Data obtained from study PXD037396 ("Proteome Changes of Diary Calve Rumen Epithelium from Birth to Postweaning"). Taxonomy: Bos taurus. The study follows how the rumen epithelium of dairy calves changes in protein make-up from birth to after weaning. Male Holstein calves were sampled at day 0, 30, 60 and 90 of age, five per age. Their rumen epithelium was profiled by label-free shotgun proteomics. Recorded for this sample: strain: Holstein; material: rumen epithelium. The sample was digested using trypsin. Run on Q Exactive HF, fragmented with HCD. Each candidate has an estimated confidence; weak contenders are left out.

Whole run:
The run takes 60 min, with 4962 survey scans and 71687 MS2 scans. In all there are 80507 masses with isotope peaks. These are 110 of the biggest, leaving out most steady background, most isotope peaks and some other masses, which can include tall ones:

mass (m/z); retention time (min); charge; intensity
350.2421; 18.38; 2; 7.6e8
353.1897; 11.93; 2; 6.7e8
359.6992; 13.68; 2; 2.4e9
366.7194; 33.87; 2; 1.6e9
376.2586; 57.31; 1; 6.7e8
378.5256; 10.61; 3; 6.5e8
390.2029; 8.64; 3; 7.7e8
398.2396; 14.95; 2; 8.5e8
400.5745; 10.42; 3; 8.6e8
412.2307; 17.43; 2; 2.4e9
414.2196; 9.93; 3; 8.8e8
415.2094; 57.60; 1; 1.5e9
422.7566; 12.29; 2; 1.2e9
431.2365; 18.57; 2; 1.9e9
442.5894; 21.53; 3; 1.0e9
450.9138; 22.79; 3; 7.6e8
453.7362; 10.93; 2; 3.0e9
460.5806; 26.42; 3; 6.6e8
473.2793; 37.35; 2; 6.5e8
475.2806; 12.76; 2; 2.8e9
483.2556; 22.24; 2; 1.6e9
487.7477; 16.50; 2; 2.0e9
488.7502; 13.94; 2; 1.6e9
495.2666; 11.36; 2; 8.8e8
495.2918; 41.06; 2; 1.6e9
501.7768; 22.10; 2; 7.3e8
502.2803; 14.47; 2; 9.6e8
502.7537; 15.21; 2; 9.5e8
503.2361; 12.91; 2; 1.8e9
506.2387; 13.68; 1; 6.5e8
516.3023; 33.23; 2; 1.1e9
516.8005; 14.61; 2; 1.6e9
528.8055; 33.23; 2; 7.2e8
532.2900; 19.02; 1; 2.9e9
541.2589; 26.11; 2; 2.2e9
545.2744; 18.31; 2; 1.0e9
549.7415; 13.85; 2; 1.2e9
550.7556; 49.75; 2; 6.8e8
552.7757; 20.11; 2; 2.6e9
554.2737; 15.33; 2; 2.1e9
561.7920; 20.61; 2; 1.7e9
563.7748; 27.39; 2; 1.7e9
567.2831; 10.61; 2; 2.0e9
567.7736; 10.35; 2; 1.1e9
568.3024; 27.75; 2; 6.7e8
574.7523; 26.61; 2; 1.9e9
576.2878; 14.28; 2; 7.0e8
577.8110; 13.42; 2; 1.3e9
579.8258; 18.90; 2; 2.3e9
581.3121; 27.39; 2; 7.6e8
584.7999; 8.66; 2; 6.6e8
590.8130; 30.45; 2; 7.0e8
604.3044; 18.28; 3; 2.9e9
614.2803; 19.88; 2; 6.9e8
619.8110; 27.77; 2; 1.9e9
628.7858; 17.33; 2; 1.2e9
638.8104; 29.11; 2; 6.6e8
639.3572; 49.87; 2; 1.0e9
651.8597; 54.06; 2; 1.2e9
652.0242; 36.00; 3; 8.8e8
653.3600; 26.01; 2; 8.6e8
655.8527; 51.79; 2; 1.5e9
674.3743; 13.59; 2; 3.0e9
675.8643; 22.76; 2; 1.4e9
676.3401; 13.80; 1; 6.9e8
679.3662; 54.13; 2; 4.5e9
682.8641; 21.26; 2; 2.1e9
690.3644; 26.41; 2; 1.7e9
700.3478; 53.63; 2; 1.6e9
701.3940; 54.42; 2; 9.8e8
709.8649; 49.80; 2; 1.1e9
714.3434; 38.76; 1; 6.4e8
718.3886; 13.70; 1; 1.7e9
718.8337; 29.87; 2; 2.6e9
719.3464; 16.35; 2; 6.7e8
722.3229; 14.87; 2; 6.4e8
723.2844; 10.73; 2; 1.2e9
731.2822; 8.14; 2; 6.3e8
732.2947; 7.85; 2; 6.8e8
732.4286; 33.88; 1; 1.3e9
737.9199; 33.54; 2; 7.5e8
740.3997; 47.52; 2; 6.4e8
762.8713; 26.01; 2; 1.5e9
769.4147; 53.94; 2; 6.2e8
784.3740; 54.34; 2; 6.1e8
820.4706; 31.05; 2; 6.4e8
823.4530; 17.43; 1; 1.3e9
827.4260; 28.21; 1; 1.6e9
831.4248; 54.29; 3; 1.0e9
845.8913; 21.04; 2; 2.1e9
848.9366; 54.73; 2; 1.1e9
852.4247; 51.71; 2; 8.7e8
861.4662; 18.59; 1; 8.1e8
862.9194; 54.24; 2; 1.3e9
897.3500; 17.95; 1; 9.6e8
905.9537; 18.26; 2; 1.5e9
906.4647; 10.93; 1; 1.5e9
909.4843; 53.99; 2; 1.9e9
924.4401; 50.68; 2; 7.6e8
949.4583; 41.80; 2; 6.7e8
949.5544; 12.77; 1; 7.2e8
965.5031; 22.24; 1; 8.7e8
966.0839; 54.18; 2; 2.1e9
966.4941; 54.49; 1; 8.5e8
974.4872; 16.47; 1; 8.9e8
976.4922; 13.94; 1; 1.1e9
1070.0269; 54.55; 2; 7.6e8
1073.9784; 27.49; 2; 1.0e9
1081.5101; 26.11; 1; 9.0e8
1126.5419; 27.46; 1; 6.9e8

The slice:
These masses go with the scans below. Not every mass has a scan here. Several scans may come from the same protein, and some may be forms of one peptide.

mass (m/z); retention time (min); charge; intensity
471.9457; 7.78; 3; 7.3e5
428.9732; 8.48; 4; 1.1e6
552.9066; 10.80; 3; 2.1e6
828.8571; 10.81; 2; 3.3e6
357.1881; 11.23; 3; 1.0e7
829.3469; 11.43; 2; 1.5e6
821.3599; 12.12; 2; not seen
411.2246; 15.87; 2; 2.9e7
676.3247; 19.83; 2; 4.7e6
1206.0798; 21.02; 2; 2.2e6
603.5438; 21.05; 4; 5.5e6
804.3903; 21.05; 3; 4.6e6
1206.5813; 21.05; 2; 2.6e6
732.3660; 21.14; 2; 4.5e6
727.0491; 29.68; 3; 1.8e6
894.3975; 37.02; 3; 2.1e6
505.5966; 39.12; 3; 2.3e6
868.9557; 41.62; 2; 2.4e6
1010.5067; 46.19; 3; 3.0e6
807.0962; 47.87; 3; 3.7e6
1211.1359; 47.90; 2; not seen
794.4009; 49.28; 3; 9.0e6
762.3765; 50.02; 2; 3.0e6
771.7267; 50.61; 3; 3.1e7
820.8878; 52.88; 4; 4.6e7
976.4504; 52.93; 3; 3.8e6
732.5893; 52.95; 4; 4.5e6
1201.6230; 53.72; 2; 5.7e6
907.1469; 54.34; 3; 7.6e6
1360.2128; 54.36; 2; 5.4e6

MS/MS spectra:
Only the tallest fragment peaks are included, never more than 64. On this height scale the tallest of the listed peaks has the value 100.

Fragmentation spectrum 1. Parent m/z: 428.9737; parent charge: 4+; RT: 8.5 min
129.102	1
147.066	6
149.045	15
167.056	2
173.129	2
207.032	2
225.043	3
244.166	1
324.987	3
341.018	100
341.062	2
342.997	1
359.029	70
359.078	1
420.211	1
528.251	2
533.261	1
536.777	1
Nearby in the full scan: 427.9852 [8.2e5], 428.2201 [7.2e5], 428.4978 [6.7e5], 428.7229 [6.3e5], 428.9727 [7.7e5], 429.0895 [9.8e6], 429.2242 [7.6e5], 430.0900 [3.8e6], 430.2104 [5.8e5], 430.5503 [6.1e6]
Leading candidate: NRQEITDKDHTLSR
Match confidence: 60%
Runners-up: n/a
Peak annotations:
420.21  b(7)-H2O++
528.25  b(4)
536.78  y(9)++

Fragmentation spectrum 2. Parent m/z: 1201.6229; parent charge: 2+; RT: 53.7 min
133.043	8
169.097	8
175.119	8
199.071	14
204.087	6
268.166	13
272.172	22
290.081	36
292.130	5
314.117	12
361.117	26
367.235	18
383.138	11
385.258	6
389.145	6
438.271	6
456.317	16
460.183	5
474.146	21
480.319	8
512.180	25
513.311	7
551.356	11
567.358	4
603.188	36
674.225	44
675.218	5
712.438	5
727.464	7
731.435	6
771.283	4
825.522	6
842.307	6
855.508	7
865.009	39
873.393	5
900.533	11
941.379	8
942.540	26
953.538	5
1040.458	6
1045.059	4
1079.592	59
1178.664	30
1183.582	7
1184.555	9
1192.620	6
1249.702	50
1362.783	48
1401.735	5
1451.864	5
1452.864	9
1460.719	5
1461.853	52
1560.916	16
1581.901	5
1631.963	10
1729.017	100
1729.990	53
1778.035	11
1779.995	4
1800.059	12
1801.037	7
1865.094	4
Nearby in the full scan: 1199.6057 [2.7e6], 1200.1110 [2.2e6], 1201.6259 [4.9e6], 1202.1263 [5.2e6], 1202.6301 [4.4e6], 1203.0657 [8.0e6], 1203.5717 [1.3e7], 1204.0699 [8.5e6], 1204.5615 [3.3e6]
Leading candidate: C[Pyro-carbamidomethyl]AVC[Carbamidomethyl]EAPAVVIAVHSQTIQIPR
Match confidence: 70%
Runners-up: n/a
Peak annotations:
133.04  immonium C(cam)
169.10  AP internal
175.12  y(1)
268.17  PAV internal
272.17  y(2)
290.08  C[Carbamidomethyl]E internal
314.12  b(3)
361.12  C[Carbamidomethyl]EA internal
367.24  PAVV internal
385.26  y(3)
460.18  AVC[Carbamidomethyl]E internal
474.15  b(4)
480.32  PAVVI internal
513.31  y(4)
551.36  PAVVIA internal
603.19  b(5)
674.23  b(6)
731.44  y(13)++
771.28  b(7)
842.31  b(8)
855.51  y(7)
865.01  y(16)++
900.53  y(17)++
941.38  b(9)
942.54  y(8)
1040.46  b(10)
1045.06  y(19)++
1079.59  y(9)
1178.66  y(10)
1192.62  p-H2O++
1249.70  y(11)
1362.78  y(12)
1460.72  b(14)
1461.85  y(13)
1560.92  y(14)
1631.96  y(15)
1729.02  y(16)
1800.06  y(17)

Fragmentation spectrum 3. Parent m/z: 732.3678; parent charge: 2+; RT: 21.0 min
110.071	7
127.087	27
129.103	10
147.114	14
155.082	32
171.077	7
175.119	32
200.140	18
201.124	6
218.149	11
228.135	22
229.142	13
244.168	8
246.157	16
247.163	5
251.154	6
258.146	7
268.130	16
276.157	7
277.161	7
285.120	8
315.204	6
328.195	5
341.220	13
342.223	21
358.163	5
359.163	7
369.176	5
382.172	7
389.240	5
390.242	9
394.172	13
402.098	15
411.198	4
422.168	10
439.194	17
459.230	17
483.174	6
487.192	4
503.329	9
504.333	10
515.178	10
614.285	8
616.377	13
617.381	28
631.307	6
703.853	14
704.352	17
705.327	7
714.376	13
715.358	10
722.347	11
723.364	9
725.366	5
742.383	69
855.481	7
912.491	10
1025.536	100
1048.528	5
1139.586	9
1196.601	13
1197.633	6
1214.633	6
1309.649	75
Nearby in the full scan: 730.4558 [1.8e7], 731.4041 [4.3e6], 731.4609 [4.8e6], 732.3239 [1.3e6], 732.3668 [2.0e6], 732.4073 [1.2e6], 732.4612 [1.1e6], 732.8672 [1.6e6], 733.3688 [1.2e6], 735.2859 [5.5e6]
Leading candidate: GPP[Oxidation]GNP[Oxidation]GLP[Oxidation]GLP[Oxidation]GNR
Match confidence: 75%
Runners-up: n/a
Peak annotations:
127.09  a(2)
155.08  b(2)
171.08  P[Oxidation]G internal
175.12  y(1)
268.13  b(3)
285.12  P[Oxidation]GN internal
382.17  PP[Oxidation]GN internal
411.20  a(5)
422.17  b(5)-NH3
439.19  b(5)
459.23  y(4)
703.85  y(14)++
704.35  y(14)++ 13C
705.33  b(8)-NH3
722.35  b(8)
723.36  p-H2O++
725.37  y(7)-NH3
742.38  y(7)
912.49  y(9)
1025.54  y(10)
1139.59  y(11)
1196.60  y(12)
1309.65  y(13)

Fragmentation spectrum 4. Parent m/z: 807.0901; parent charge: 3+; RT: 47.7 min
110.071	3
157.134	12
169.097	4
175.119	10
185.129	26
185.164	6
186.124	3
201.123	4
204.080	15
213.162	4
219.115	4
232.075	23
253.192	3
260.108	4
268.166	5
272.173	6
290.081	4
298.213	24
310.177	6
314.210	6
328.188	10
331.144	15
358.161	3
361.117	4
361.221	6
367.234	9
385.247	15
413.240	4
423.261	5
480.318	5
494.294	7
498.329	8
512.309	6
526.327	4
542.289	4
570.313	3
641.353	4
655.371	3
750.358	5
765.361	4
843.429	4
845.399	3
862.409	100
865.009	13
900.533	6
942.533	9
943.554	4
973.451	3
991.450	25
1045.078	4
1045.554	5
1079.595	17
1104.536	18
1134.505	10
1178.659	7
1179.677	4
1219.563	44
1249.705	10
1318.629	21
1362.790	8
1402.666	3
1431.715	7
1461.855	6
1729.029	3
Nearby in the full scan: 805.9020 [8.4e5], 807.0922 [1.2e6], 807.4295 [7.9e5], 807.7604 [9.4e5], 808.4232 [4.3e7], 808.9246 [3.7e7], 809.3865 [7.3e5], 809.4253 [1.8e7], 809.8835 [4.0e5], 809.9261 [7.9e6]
Leading candidate: C[Carbamidomethyl]AVC[Carbamidomethyl]EAPAVVIAVHSQTIQIPR
Match confidence: 99%
Runners-up: n/a
Peak annotations:
110.07  immonium H
175.12  y(1)
204.08  a(2)
232.08  b(2)
268.17  PAV internal
272.17  y(2)
331.14  b(3)
361.12  C[Carbamidomethyl]EA internal
367.23  PAVV internal
480.32  PAVVI internal
865.01  y(16)++
900.53  y(17)++
942.53  y(8)
1045.08  y(19)++
1079.60  y(9)
1178.66  y(10)
1249.71  y(11)
1362.79  y(12)
1461.86  y(13)
1729.03  y(16)

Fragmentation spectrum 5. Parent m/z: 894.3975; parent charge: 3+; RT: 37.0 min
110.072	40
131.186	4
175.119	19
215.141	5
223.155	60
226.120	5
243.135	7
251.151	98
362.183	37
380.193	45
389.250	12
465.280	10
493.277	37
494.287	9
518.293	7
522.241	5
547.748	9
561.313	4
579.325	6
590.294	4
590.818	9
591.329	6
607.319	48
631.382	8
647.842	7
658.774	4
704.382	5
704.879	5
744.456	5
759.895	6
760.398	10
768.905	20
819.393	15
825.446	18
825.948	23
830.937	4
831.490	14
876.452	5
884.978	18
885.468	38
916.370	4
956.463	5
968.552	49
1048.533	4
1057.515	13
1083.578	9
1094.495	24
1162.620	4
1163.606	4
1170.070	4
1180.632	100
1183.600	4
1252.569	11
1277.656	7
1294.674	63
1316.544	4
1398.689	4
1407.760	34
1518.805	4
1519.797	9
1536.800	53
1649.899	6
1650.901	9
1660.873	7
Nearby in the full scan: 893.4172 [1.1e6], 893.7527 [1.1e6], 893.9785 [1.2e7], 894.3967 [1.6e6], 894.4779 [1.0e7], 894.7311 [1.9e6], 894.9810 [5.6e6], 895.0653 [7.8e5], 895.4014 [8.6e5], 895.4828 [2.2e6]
Leading candidate: MMHTSAGAEGSGQALASPGSC[Carbamidomethyl]LEEFR
Match confidence: 25%
Runners-up: n/a
Peak annotations:
110.07  immonium H
175.12  y(1)
226.12  y(3)++
547.75  y(9)++
658.77  b(14)++
916.37  b(9)
1094.50  y(9)
1252.57  y(11)
1316.54  b(14)

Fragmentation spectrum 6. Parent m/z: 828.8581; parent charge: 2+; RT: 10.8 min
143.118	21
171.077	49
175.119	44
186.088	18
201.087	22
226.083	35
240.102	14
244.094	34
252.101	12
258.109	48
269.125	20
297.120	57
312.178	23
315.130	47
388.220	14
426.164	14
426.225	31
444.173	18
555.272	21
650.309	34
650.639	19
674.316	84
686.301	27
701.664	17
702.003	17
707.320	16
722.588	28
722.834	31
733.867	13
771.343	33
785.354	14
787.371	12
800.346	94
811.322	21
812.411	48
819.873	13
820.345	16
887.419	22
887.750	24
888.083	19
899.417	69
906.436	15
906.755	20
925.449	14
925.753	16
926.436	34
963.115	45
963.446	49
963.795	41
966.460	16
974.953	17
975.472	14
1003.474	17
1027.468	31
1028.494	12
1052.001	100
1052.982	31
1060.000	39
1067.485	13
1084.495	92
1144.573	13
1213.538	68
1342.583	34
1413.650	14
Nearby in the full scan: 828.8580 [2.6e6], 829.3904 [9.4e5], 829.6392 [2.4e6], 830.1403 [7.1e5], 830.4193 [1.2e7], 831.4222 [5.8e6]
Leading candidate: ENAEEGQVNMENHR
Match confidence: 99%
Runners-up: n/a
Peak annotations:
175.12  y(1)
186.09  NA internal
201.09  AE internal
226.08  b(2)-H2O
244.09  b(2)
297.12  b(3)-H2O
312.18  y(2)
315.13  b(3)
426.16  b(4)-H2O
426.23  y(3)
444.17  b(4)
555.27  y(4)
686.30  y(5)
707.32  y(12)++
800.35  y(6)
820.35  p-NH3++
899.42  y(7)
1027.47  y(8)
1084.50  y(9)
1213.54  y(10)
1342.58  y(11)

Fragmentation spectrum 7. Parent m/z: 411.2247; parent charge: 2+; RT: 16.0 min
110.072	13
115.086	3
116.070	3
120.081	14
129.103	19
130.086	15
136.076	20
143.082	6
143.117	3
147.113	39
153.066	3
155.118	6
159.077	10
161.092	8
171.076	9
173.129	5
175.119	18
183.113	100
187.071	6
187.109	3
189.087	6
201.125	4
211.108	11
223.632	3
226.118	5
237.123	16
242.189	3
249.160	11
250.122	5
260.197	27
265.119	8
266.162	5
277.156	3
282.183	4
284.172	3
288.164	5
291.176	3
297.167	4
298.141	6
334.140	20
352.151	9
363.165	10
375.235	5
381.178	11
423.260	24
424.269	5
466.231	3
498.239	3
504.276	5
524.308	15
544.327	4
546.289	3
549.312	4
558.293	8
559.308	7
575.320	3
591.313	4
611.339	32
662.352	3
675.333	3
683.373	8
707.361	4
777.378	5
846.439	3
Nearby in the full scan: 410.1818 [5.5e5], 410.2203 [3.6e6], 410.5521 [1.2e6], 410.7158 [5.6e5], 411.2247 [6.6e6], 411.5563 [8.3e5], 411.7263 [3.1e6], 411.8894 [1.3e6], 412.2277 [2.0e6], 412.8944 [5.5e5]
Leading candidate: SISVSSGGK
Match confidence: 35%
Runners-up: n/a
Peak annotations:
129.10  y(1)-H2O
130.09  y(1)-NH3
147.11  y(1)
173.13  a(2)
183.11  b(2)-H2O
187.11  y(2)-NH3
201.13  b(2)
675.33  b(8)

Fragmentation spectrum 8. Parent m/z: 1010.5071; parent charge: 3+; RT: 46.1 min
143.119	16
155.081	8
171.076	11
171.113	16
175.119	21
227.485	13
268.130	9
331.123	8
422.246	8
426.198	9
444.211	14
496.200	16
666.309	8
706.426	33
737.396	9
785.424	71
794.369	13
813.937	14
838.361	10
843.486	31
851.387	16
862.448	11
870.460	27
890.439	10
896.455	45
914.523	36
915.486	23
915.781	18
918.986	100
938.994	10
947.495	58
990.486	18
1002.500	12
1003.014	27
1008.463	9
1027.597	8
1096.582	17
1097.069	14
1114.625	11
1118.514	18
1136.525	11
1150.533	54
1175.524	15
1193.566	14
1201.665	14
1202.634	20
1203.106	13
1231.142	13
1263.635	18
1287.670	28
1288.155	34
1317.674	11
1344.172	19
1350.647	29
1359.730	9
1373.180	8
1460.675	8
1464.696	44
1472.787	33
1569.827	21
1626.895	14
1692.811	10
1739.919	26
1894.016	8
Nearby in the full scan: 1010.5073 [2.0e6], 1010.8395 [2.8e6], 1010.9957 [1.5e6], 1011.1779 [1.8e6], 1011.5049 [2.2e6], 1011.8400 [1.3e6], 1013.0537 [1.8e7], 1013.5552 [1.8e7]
Leading candidate: GLDGP[Oxidation]P[Oxidation]GPDGLQGPP[Oxidation]GPP[Oxidation]GTSSIAHGFLITR
Match confidence: 85%
Runners-up: n/a
Peak annotations:
143.12  a(2)
155.08  GP internal
171.08  GP[Oxidation] internal
171.11  b(2)
175.12  y(1)
268.13  b(3)-H2O
422.25  y(7)++
706.43  y(6)
785.42  y(15)++
813.94  y(16)++
838.36  b(9)
843.49  y(7)
870.46  y(17)++
914.52  y(8)
918.99  y(18)++
938.99  y(19)-NH3++
947.50  y(19)++
1003.01  y(20)-NH3++
1008.46  b(11)
1027.60  y(9)
1096.58  y(22)++
1114.63  y(10)
1118.51  b(12)-H2O
1136.53  b(12)
1175.52  b(13)-H2O
1201.67  y(11)
1202.63  y(24)++
1231.14  y(25)++
1287.67  y(26)++
1344.17  y(27)++
1359.73  y(13)
1460.68  b(16)
1472.79  y(14)
1569.83  y(15)
1739.92  y(17)

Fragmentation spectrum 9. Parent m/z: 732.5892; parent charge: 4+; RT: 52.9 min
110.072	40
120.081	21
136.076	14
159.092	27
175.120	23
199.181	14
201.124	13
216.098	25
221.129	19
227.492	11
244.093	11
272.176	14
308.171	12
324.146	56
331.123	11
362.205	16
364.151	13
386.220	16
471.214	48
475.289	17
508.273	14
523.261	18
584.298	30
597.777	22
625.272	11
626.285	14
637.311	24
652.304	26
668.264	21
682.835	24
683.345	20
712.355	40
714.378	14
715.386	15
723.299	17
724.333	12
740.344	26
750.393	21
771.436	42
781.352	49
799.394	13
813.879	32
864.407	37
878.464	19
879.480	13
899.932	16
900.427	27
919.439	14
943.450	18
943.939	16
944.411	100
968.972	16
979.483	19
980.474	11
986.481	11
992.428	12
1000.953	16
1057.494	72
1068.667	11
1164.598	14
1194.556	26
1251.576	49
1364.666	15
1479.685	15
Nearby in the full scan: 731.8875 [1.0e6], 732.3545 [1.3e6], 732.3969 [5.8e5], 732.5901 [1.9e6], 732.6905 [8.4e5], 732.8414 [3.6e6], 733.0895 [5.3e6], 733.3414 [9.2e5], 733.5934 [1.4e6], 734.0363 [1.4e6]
Leading candidate: WHFLQSQDSATFDLGHLYEEYQGR
Match confidence: 99%
Runners-up: n/a
Peak annotations:
110.07  immonium H
120.08  immonium F
136.08  immonium Y
159.09  immonium W
175.12  y(1)
216.10  QS internal
244.09  QD internal
308.17  LGH internal
324.15  b(2)
331.12  SQD internal
364.15  TFD internal
471.21  b(3)
523.26  y(4)
584.30  b(4)
597.78  y(9)++
626.29  y(10)++
652.30  y(5)
682.84  y(11)++
712.36  b(5)
740.34  y(12)++
781.35  y(6)
799.39  b(6)
813.88  y(13)++
864.41  y(14)++
899.93  y(15)++
900.43  y(15)++ 13C
943.45  y(16)++
944.41  y(7)
992.43  y(17)-NH3++
1000.95  y(17)++
1057.49  y(8)
1194.56  y(9)
1251.58  y(10)
1364.67  y(11)
1479.69  y(12)

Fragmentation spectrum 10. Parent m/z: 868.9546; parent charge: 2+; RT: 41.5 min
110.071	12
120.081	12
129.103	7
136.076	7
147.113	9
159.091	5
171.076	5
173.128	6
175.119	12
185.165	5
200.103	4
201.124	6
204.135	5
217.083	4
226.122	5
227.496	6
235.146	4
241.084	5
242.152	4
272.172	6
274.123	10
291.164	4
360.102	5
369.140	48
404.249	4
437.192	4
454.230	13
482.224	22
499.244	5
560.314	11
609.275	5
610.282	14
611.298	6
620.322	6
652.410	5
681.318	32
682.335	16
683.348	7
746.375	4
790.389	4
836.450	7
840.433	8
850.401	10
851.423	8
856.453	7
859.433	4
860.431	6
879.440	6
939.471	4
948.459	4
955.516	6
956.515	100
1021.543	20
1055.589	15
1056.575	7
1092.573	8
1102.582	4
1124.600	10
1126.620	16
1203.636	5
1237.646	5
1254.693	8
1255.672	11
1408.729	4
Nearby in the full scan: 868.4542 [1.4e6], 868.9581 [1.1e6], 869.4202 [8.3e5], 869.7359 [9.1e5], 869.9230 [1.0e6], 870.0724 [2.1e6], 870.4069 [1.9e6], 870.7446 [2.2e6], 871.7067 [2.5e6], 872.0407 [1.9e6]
Leading candidate: TVQSTQAPYPTQLFR
Match confidence: 80%
Runners-up: n/a
Peak annotations:
120.08  immonium F
136.08  immonium Y
173.13  a(2)
175.12  y(1)
201.12  b(2)
454.23  y(7)-NH3++
499.24  b(5)-H2O
860.43  p-NH3++
1021.54  y(8)
1092.57  y(9)
1203.64  y(10)-NH3
1408.73  y(12)

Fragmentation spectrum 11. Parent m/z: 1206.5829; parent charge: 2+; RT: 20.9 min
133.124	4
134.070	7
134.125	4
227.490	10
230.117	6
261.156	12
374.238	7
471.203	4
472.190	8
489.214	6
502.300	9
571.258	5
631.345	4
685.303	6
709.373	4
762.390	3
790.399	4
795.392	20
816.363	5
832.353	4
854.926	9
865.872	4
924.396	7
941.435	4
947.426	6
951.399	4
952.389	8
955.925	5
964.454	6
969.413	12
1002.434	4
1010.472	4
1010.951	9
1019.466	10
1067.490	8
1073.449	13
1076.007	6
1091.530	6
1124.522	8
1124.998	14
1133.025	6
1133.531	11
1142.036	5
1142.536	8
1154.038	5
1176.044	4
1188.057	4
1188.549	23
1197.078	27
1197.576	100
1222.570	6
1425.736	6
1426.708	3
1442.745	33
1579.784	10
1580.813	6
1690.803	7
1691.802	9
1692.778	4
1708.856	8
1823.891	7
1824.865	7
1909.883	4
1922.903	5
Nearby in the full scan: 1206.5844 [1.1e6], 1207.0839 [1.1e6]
Leading candidate: QTMQVDEHPRPQTTMEQLNK at M+1
Match confidence: 99%
Runners-up: n/a
Peak annotations:
230.12  b(2)
261.16  y(2)
374.24  y(3)
471.20  b(4)-H2O
472.19  b(4)-NH3
489.21  b(4)
502.30  y(4)
571.26  b(5)-NH3
631.35  y(5)
685.30  b(6)-H2O
762.39  y(6)
790.40  y(13)++
832.35  b(7)
854.93  y(14)++
951.40  b(8)-H2O
952.39  b(8)-NH3
969.41  b(8)
1010.47  b(17)-H2O++
1010.95  b(17)-NH3++
1019.47  b(17)++
1067.49  b(18)-NH3++
1076.01  b(18)++
1091.53  y(18)++
1124.52  b(19)-NH3++
1133.03  b(19)++
1133.53  y(19)-NH3++
1142.04  y(19)++
1142.54  y(19)++ 13C
1197.08  p-H2O++
1197.58  p-NH3++
1222.57  b(10)
1425.74  y(12)-NH3
1442.75  y(12)
1579.78  y(13)
1690.80  y(14)-H2O
1691.80  y(14)-NH3
1708.86  y(14)
1823.89  y(15)
1909.88  b(16)
1922.90  y(16)

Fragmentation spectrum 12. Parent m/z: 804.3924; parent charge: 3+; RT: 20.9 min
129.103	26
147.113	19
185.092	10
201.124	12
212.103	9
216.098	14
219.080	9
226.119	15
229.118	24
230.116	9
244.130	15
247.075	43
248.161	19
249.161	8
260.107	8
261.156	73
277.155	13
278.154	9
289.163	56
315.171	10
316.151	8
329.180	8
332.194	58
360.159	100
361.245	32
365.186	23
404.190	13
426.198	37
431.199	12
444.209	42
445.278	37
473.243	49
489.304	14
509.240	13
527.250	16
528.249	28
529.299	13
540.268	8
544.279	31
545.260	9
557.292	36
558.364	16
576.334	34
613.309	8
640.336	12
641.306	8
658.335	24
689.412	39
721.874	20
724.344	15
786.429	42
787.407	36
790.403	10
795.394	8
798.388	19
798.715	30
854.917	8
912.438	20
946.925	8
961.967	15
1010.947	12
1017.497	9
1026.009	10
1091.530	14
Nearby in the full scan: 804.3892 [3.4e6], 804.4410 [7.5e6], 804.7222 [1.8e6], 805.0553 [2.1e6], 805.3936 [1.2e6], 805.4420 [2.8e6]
Leading candidate: QTMQVDEHPRPQTTMEQLNK
Match confidence: 99%
Runners-up: n/a
Peak annotations:
129.10  y(1)-H2O
147.11  y(1)
212.10  b(2)-H2O
230.12  b(2)
244.13  y(2)-NH3
261.16  y(2)
721.87  y(12)++
724.34  b(12)++
790.40  y(13)++
798.39  p-H2O+++
798.72  p-NH3+++
854.92  y(14)++
912.44  y(15)++
946.93  b(16)-NH3++
961.97  y(16)++
1010.95  b(17)-NH3++
1017.50  y(17)-NH3++
1026.01  y(17)++
1091.53  y(18)++

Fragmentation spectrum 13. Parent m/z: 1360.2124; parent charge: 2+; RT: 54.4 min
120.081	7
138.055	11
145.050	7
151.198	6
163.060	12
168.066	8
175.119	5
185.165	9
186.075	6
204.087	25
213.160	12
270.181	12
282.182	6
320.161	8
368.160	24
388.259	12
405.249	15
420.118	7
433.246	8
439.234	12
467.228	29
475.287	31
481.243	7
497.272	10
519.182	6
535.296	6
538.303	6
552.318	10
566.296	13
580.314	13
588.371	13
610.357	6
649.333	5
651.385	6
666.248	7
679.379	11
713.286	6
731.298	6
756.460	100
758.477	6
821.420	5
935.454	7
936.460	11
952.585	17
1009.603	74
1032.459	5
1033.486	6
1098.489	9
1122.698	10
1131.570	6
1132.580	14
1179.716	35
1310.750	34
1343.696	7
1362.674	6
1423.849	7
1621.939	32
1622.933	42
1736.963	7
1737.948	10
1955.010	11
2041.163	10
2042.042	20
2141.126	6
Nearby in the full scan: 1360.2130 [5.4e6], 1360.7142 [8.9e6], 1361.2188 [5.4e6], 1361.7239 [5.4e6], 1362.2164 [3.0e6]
Leading candidate: IVGYFVSGC[Carbamidomethyl]DPTIMGIGPVPAISGALK
Match confidence: 99%
Runners-up: n/a
Peak annotations:
120.08  immonium F
185.17  a(2)
213.16  b(2)
270.18  b(3)
282.18  PAI internal
320.16  VGY internal
368.16  GYF internal
388.26  y(4)
405.25  a(4)
420.12  SGC[Carbamidomethyl]D internal
433.25  b(4)
467.23  VGYF internal
475.29  y(5)
497.27  PAISGA internal
552.32  a(5)
580.31  b(5)
588.37  y(6)
651.39  a(6)
679.38  b(6)
756.46  y(8)
952.59  y(10)
1009.60  y(11)
1098.49  b(10)
1122.70  y(12)
1179.72  y(13)
1310.75  y(14)
1423.85  y(15)
1621.94  y(17)
1622.93  y(17) 13C
1736.96  y(18)

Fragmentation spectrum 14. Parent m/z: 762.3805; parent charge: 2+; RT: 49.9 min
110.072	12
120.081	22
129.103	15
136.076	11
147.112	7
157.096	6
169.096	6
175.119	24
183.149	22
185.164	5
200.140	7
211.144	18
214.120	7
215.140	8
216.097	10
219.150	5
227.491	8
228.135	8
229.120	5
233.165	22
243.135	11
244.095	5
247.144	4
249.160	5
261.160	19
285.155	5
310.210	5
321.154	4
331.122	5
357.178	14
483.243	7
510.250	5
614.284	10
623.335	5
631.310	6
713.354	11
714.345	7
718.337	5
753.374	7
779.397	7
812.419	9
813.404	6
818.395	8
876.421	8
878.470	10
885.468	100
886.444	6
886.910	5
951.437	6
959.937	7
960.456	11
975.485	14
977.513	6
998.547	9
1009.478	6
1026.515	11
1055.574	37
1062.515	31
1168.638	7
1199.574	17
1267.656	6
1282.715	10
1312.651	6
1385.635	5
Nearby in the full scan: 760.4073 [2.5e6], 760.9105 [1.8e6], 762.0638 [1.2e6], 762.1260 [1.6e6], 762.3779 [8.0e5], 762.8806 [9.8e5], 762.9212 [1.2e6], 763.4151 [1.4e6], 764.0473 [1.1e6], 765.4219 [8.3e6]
Leading candidate: none found

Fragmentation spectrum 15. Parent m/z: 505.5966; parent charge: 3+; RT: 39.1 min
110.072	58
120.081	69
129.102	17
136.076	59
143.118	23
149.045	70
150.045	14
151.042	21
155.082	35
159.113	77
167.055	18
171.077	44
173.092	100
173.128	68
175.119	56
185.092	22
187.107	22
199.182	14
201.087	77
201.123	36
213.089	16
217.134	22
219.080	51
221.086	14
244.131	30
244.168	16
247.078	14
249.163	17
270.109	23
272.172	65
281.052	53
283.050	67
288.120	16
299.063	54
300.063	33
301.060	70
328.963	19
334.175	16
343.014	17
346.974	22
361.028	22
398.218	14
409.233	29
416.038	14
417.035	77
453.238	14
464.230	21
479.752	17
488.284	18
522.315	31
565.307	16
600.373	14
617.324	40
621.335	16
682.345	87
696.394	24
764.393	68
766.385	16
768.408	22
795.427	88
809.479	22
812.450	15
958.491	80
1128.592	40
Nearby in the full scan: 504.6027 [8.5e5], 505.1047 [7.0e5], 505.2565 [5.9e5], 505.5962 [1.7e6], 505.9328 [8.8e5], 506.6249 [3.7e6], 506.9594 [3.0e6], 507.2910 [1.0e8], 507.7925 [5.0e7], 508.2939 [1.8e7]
Leading candidate: AESVGLYLC[Carbamidomethyl]LHPR
Match confidence: 99%
Runners-up: n/a
Peak annotations:
110.07  immonium H
136.08  immonium Y
173.09  a(2)
175.12  y(1)
201.09  b(2)
244.13  SVG internal
270.11  b(3)-H2O
272.17  y(2)
288.12  b(3)
334.18  GLY internal
398.22  y(6)++
409.23  y(3)
479.75  y(7)++
522.32  y(4)
682.35  y(5)
795.43  y(6)
958.49  y(7)
1128.59  y(9)

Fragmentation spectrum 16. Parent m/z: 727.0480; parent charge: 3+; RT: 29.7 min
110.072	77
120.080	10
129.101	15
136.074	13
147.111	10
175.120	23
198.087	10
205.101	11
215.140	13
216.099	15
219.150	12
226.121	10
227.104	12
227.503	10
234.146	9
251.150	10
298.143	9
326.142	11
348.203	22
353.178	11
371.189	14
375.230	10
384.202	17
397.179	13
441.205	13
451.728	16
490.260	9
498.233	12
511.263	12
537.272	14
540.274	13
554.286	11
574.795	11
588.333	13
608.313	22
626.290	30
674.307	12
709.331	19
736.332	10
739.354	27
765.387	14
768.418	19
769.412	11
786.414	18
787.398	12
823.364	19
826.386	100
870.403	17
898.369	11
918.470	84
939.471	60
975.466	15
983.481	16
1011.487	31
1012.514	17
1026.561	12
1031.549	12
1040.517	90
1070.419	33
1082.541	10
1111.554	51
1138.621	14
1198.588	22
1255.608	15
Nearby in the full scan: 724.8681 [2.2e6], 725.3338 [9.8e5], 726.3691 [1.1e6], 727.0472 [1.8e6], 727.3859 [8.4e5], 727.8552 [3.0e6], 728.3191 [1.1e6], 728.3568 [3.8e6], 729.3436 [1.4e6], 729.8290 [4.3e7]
Leading candidate: FVHSTTLPQHLPSQQLMSK
Match confidence: 90%
Runners-up: n/a
Peak annotations:
110.07  immonium H
120.08  immonium F
129.10  y(1)-H2O
147.11  y(1)
219.15  a(2)
234.15  y(2)
348.20  HLP internal
384.20  b(3)
441.21  PSQQ internal
574.80  b(10)++
786.41  b(7)
787.40  b(14)++
918.47  y(8)
1031.55  y(9)
Looks chimeric with: AGAGSATLSMAYAGAR, 2+, precursor 727.86. Ions: y(1) 175.12, y(6) 608.31, y(7) 739.35, y(8) 826.39, y(9) 939.47, y(10) 1040.52, y(11) 1111.55, y(12) 1198.59, y(13) 1255.61

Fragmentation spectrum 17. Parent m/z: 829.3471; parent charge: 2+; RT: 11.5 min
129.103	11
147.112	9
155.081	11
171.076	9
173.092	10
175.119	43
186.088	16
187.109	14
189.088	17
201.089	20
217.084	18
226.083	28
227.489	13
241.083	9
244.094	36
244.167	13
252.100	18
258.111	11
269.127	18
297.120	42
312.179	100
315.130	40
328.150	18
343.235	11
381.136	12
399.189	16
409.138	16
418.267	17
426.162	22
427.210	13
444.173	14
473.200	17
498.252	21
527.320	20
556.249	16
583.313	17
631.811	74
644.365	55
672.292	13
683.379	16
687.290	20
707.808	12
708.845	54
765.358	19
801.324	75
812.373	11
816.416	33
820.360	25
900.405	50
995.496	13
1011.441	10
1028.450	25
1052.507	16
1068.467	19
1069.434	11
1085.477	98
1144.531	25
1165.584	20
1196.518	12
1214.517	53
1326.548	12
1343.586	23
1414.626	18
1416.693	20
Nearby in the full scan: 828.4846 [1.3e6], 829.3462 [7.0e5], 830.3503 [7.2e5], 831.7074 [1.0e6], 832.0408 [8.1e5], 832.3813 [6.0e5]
Compared with scan 6, this peptide measures about 0.98 Da heavier. Recurring here: scan 6's b(2), b(3), b(4), y(1) and y(2). Moved by the same mass: that scan's y(3) to 427.21, y(4) to 556.25, y(5) to 687.29, y(6) to 801.32, y(7) to 900.41.
Leading candidate: ENAEEGQVNMEN[Deamidated]HR
Match confidence: 99%
Runners-up: n/a
Peak annotations:
173.09  AE-CO internal
175.12  y(1)
186.09  NA internal
201.09  AE internal
226.08  b(2)-H2O
244.09  b(2)
297.12  b(3)-H2O
312.18  y(2)
315.13  b(3)
426.16  b(4)-H2O
427.21  y(3)
444.17  b(4)
556.25  y(4)
672.29  y(11)++
687.29  y(5)
707.81  y(12)++
801.32  y(6)
900.41  y(7)
1011.44  y(8)-NH3
1028.45  y(8)
1068.47  y(9)-NH3
1085.48  y(9)
1196.52  y(10)-H2O
1214.52  y(10)
1326.55  y(11)-NH3
1343.59  y(11)
1414.63  y(12)

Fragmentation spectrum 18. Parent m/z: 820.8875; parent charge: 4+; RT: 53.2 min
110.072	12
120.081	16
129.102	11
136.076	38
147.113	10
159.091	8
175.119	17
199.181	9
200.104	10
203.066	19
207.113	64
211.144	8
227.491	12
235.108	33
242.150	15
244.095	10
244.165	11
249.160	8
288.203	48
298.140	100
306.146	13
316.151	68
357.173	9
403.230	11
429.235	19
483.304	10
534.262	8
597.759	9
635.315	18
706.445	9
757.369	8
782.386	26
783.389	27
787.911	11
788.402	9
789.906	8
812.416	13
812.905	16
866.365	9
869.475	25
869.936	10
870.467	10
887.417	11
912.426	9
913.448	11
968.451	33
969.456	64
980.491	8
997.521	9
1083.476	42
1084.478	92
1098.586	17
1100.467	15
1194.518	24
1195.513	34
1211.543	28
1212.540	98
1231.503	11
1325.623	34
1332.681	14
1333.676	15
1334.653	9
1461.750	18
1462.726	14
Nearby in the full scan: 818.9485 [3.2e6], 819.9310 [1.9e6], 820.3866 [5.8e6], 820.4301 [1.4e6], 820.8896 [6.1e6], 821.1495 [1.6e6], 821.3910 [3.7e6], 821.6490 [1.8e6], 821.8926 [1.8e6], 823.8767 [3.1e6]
Leading candidate: AYAANSHQEQMLAQYIESFTQGSIEAHKK
Match confidence: 90%
Runners-up: n/a
Peak annotations:
110.07  immonium H
120.08  immonium F
129.10  y(1)-H2O
136.08  immonium Y
147.11  y(1)
207.11  a(2)
235.11  b(2)
306.15  b(3)
483.30  y(4)
787.91  y(14)++
869.48  y(8)
1083.48  b(19)-NH3++
1098.59  y(10)
1100.47  b(10)
1231.50  b(11)
1332.68  y(12)
1333.68  y(12) 13C
1461.75  y(13)
Looks chimeric with: DSLLQDGEFTMDLR, 2+, precursor 820.39. Ions: y(1) 175.12, b(2) 203.07, y(2) 288.20, b(3) 316.15, y(3) 403.23, b(4) 429.24, y(5) 635.32, y(6) 782.39, y(8) 968.45

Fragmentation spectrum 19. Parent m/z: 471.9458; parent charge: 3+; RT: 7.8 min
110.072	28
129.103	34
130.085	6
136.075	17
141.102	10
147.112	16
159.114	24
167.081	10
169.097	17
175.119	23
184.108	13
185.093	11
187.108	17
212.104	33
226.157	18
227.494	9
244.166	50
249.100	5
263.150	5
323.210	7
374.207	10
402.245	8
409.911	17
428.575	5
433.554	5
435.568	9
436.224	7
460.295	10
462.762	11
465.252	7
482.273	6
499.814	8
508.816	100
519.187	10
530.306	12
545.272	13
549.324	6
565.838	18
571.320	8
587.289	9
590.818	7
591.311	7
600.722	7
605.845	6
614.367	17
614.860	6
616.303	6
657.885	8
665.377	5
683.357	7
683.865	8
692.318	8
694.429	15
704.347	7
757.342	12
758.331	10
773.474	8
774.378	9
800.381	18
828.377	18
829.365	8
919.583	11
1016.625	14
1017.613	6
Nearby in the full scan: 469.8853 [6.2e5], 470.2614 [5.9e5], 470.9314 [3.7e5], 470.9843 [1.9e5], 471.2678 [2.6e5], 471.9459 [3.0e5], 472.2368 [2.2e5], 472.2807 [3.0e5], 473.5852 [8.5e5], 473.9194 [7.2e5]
Leading candidate: VSPNPPKPKPQPK
Match confidence: 99%
Runners-up: n/a
Peak annotations:
129.10  y(1)-H2O
130.09  y(1)-NH3
147.11  y(1)
159.11  a(2)
169.10  b(2)-H2O
187.11  b(2)
226.16  y(2)-H2O
244.17  y(2)
323.21  PPK internal
409.91  y(11)+++
460.30  y(8)++
508.82  y(9)++
565.84  y(10)++
605.85  y(11)-NH3++
614.37  y(11)++
657.89  y(12)++
694.43  y(6)
919.58  y(8)
1016.63  y(9)

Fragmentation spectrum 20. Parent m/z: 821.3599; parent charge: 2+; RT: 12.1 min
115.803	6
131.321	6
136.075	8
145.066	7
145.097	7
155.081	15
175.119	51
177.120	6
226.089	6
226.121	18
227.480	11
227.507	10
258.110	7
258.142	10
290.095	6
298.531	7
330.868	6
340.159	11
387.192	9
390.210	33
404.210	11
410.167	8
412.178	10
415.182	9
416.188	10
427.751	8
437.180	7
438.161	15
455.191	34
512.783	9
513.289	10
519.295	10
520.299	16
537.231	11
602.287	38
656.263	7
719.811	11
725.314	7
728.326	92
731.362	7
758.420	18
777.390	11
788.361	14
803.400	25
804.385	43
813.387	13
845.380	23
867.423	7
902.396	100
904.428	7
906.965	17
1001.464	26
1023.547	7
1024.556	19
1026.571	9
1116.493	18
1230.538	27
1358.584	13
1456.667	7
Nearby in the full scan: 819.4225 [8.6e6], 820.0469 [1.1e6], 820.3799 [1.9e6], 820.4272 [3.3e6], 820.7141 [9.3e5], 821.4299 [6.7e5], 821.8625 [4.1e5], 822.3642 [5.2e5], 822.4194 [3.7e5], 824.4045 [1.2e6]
Leading candidate: GEPGANDVGGGEPDGGTR
Match confidence: 99%
Runners-up: n/a
Peak annotations:
155.08  PG internal
175.12  y(1)
340.16  PGAN internal
390.21  y(4)
412.18  b(5)
455.19  PGAND internal
602.29  y(6)
719.81  y(16)-NH3++
728.33  y(16)++
788.36  y(8)
845.38  y(9)
902.40  y(10)
1001.46  y(11)
1116.49  y(12)
1230.54  y(13)
1358.58  y(15)

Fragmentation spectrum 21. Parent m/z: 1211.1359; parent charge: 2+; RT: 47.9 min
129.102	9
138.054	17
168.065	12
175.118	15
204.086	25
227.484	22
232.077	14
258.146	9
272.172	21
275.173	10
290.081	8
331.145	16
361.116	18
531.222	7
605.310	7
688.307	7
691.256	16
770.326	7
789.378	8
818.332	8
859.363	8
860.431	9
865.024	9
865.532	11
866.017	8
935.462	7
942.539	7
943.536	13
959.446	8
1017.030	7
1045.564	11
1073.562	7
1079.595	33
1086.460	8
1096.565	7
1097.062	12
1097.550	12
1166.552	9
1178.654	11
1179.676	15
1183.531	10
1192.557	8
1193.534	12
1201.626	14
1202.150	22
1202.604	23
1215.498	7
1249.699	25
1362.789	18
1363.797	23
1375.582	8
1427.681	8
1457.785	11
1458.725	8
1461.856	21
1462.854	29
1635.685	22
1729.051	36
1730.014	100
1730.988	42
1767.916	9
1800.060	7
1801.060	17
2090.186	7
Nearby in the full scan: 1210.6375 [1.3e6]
Leading candidate: C[Carbamidomethyl]AVC[Carbamidomethyl]EAPAVVIAVHSQTIQIPR at M+2
Match confidence: 99%
Runners-up: n/a
Peak annotations:
175.12  y(1)
232.08  b(2)
272.17  y(2)
331.15  b(3)
361.12  C[Carbamidomethyl]EA internal
691.26  b(6)
865.02  y(16)++
865.53  y(16)++ 13C
942.54  y(8)
943.54  y(8) 13C
1079.60  y(9)
1178.65  y(10)
1201.63  p-NH3++
1249.70  y(11)
1362.79  y(12)
1363.80  y(12) 13C
1461.86  y(13)
1462.85  y(13) 13C
1800.06  y(17)
1801.06  y(17) 13C

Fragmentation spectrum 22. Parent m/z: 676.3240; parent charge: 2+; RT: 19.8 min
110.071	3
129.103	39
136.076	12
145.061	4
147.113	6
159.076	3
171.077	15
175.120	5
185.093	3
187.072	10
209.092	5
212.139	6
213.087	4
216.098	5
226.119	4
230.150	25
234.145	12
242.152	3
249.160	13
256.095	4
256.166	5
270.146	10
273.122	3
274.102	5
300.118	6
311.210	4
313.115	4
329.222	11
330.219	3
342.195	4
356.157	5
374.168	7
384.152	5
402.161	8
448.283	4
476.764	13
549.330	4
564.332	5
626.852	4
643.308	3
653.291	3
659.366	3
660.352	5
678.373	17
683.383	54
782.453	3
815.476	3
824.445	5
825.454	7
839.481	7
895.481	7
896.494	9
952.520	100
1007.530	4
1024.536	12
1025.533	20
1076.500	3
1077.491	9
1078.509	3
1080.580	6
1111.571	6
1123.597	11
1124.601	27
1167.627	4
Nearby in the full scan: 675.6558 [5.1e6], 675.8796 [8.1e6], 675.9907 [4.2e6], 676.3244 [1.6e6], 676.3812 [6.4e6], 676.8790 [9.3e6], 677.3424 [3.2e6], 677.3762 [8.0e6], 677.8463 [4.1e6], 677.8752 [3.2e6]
Leading candidate: no peptide assigned

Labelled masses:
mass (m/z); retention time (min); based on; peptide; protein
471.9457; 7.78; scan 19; VSPNPPKPKPQPK; CD99
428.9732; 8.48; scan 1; NRQEITDKDHTLSR (uncertain); ROCK1, if the peptide is right
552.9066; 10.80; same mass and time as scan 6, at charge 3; ENAEEGQVNMENHR; CD99
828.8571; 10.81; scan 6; ENAEEGQVNMENHR; CD99
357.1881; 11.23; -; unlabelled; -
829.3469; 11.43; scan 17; ENAEEGQVNMEN[Deamidated]HR; CD99
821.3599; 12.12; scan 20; GEPGANDVGGGEPDGGTR; LARP1
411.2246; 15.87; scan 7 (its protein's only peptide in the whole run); SISVSSGGK (only a guess); TREH, if the peptide is right (rests on one peptide)
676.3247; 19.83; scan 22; unlabelled; -
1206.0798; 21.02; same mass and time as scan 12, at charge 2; QTMQVDEHPRPQTTMEQLNK; ACAA2
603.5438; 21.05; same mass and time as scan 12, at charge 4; QTMQVDEHPRPQTTMEQLNK; ACAA2
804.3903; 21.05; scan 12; QTMQVDEHPRPQTTMEQLNK; ACAA2
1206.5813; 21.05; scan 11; QTMQVDEHPRPQTTMEQLNK at M+1; ACAA2
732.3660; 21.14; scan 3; GPP[Oxidation]GNP[Oxidation]GLP[Oxidation]GLP[Oxidation]GNR (uncertain); COL4A5, if the peptide is right
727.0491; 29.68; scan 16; FVHSTTLPQHLPSQQLMSK; LARP1
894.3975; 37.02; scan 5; MMHTSAGAEGSGQALASPGSC[Carbamidomethyl]LEEFR (only a guess); COL4A5, if the peptide is right
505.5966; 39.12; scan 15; AESVGLYLC[Carbamidomethyl]LHPR; DPP3
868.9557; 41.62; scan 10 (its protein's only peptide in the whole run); TVQSTQAPYPTQLFR (uncertain); ELF1, if the peptide is right (rests on one peptide)
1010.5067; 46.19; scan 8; GLDGP[Oxidation]P[Oxidation]GPDGLQGPP[Oxidation]GPP[Oxidation]GTSSIAHGFLITR; COL4A5
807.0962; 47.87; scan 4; C[Carbamidomethyl]AVC[Carbamidomethyl]EAPAVVIAVHSQTIQIPR; COL4A5
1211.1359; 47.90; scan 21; C[Carbamidomethyl]AVC[Carbamidomethyl]EAPAVVIAVHSQTIQIPR at M+2; COL4A5
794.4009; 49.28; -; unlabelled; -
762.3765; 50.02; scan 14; unlabelled; -
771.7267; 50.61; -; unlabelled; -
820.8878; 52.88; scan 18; AYAANSHQEQMLAQYIESFTQGSIEAHKK; DPP3
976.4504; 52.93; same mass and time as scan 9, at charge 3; WHFLQSQDSATFDLGHLYEEYQGR; KRT80 (or a close relative)
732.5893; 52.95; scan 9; WHFLQSQDSATFDLGHLYEEYQGR; KRT80 (or a close relative)
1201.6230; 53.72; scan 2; C[Pyro-carbamidomethyl]AVC[Carbamidomethyl]EAPAVVIAVHSQTIQIPR (uncertain); COL4A5, if the peptide is right
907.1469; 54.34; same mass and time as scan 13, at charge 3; IVGYFVSGC[Carbamidomethyl]DPTIMGIGPVPAISGALK; ACAA2
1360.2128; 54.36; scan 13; IVGYFVSGC[Carbamidomethyl]DPTIMGIGPVPAISGALK; ACAA2

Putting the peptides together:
- Scans 4, 8 and 21: 2 peptides of Collagen type IV alpha 5 chain (COL4A5, A0A3Q1M0M2). These scans cover residues 1442-1472 and 1570-1591 of its 1691 residues. Scans 2, 3 and 5 may belong here too.
- Scans 6, 17 and 19: 2 peptides of CD99 molecule (CD99, A0A3Q1NN33). These scans cover residues 64-76 and 159-172 of its 186 residues.
- Scans 11, 12 and 13: 2 peptides of 3-ketoacyl-CoA thiolase, mitochondrial (ACAA2, Q3T0R7). These scans cover residues 215-234 and 279-305 of its 397 residues.
- Scans 15 and 18: 2 peptides of Dipeptidyl peptidase 3 (DPP3, A0AAA9T7D8). These scans cover residues 287-315 and 531-543 of its 750 residues.
- Scans 16 and 20: 2 peptides of La ribonucleoprotein 1, translational regulator (LARP1, A0AAA9SJ67). These scans cover residues 85-102 and 630-648 of its 1145 residues.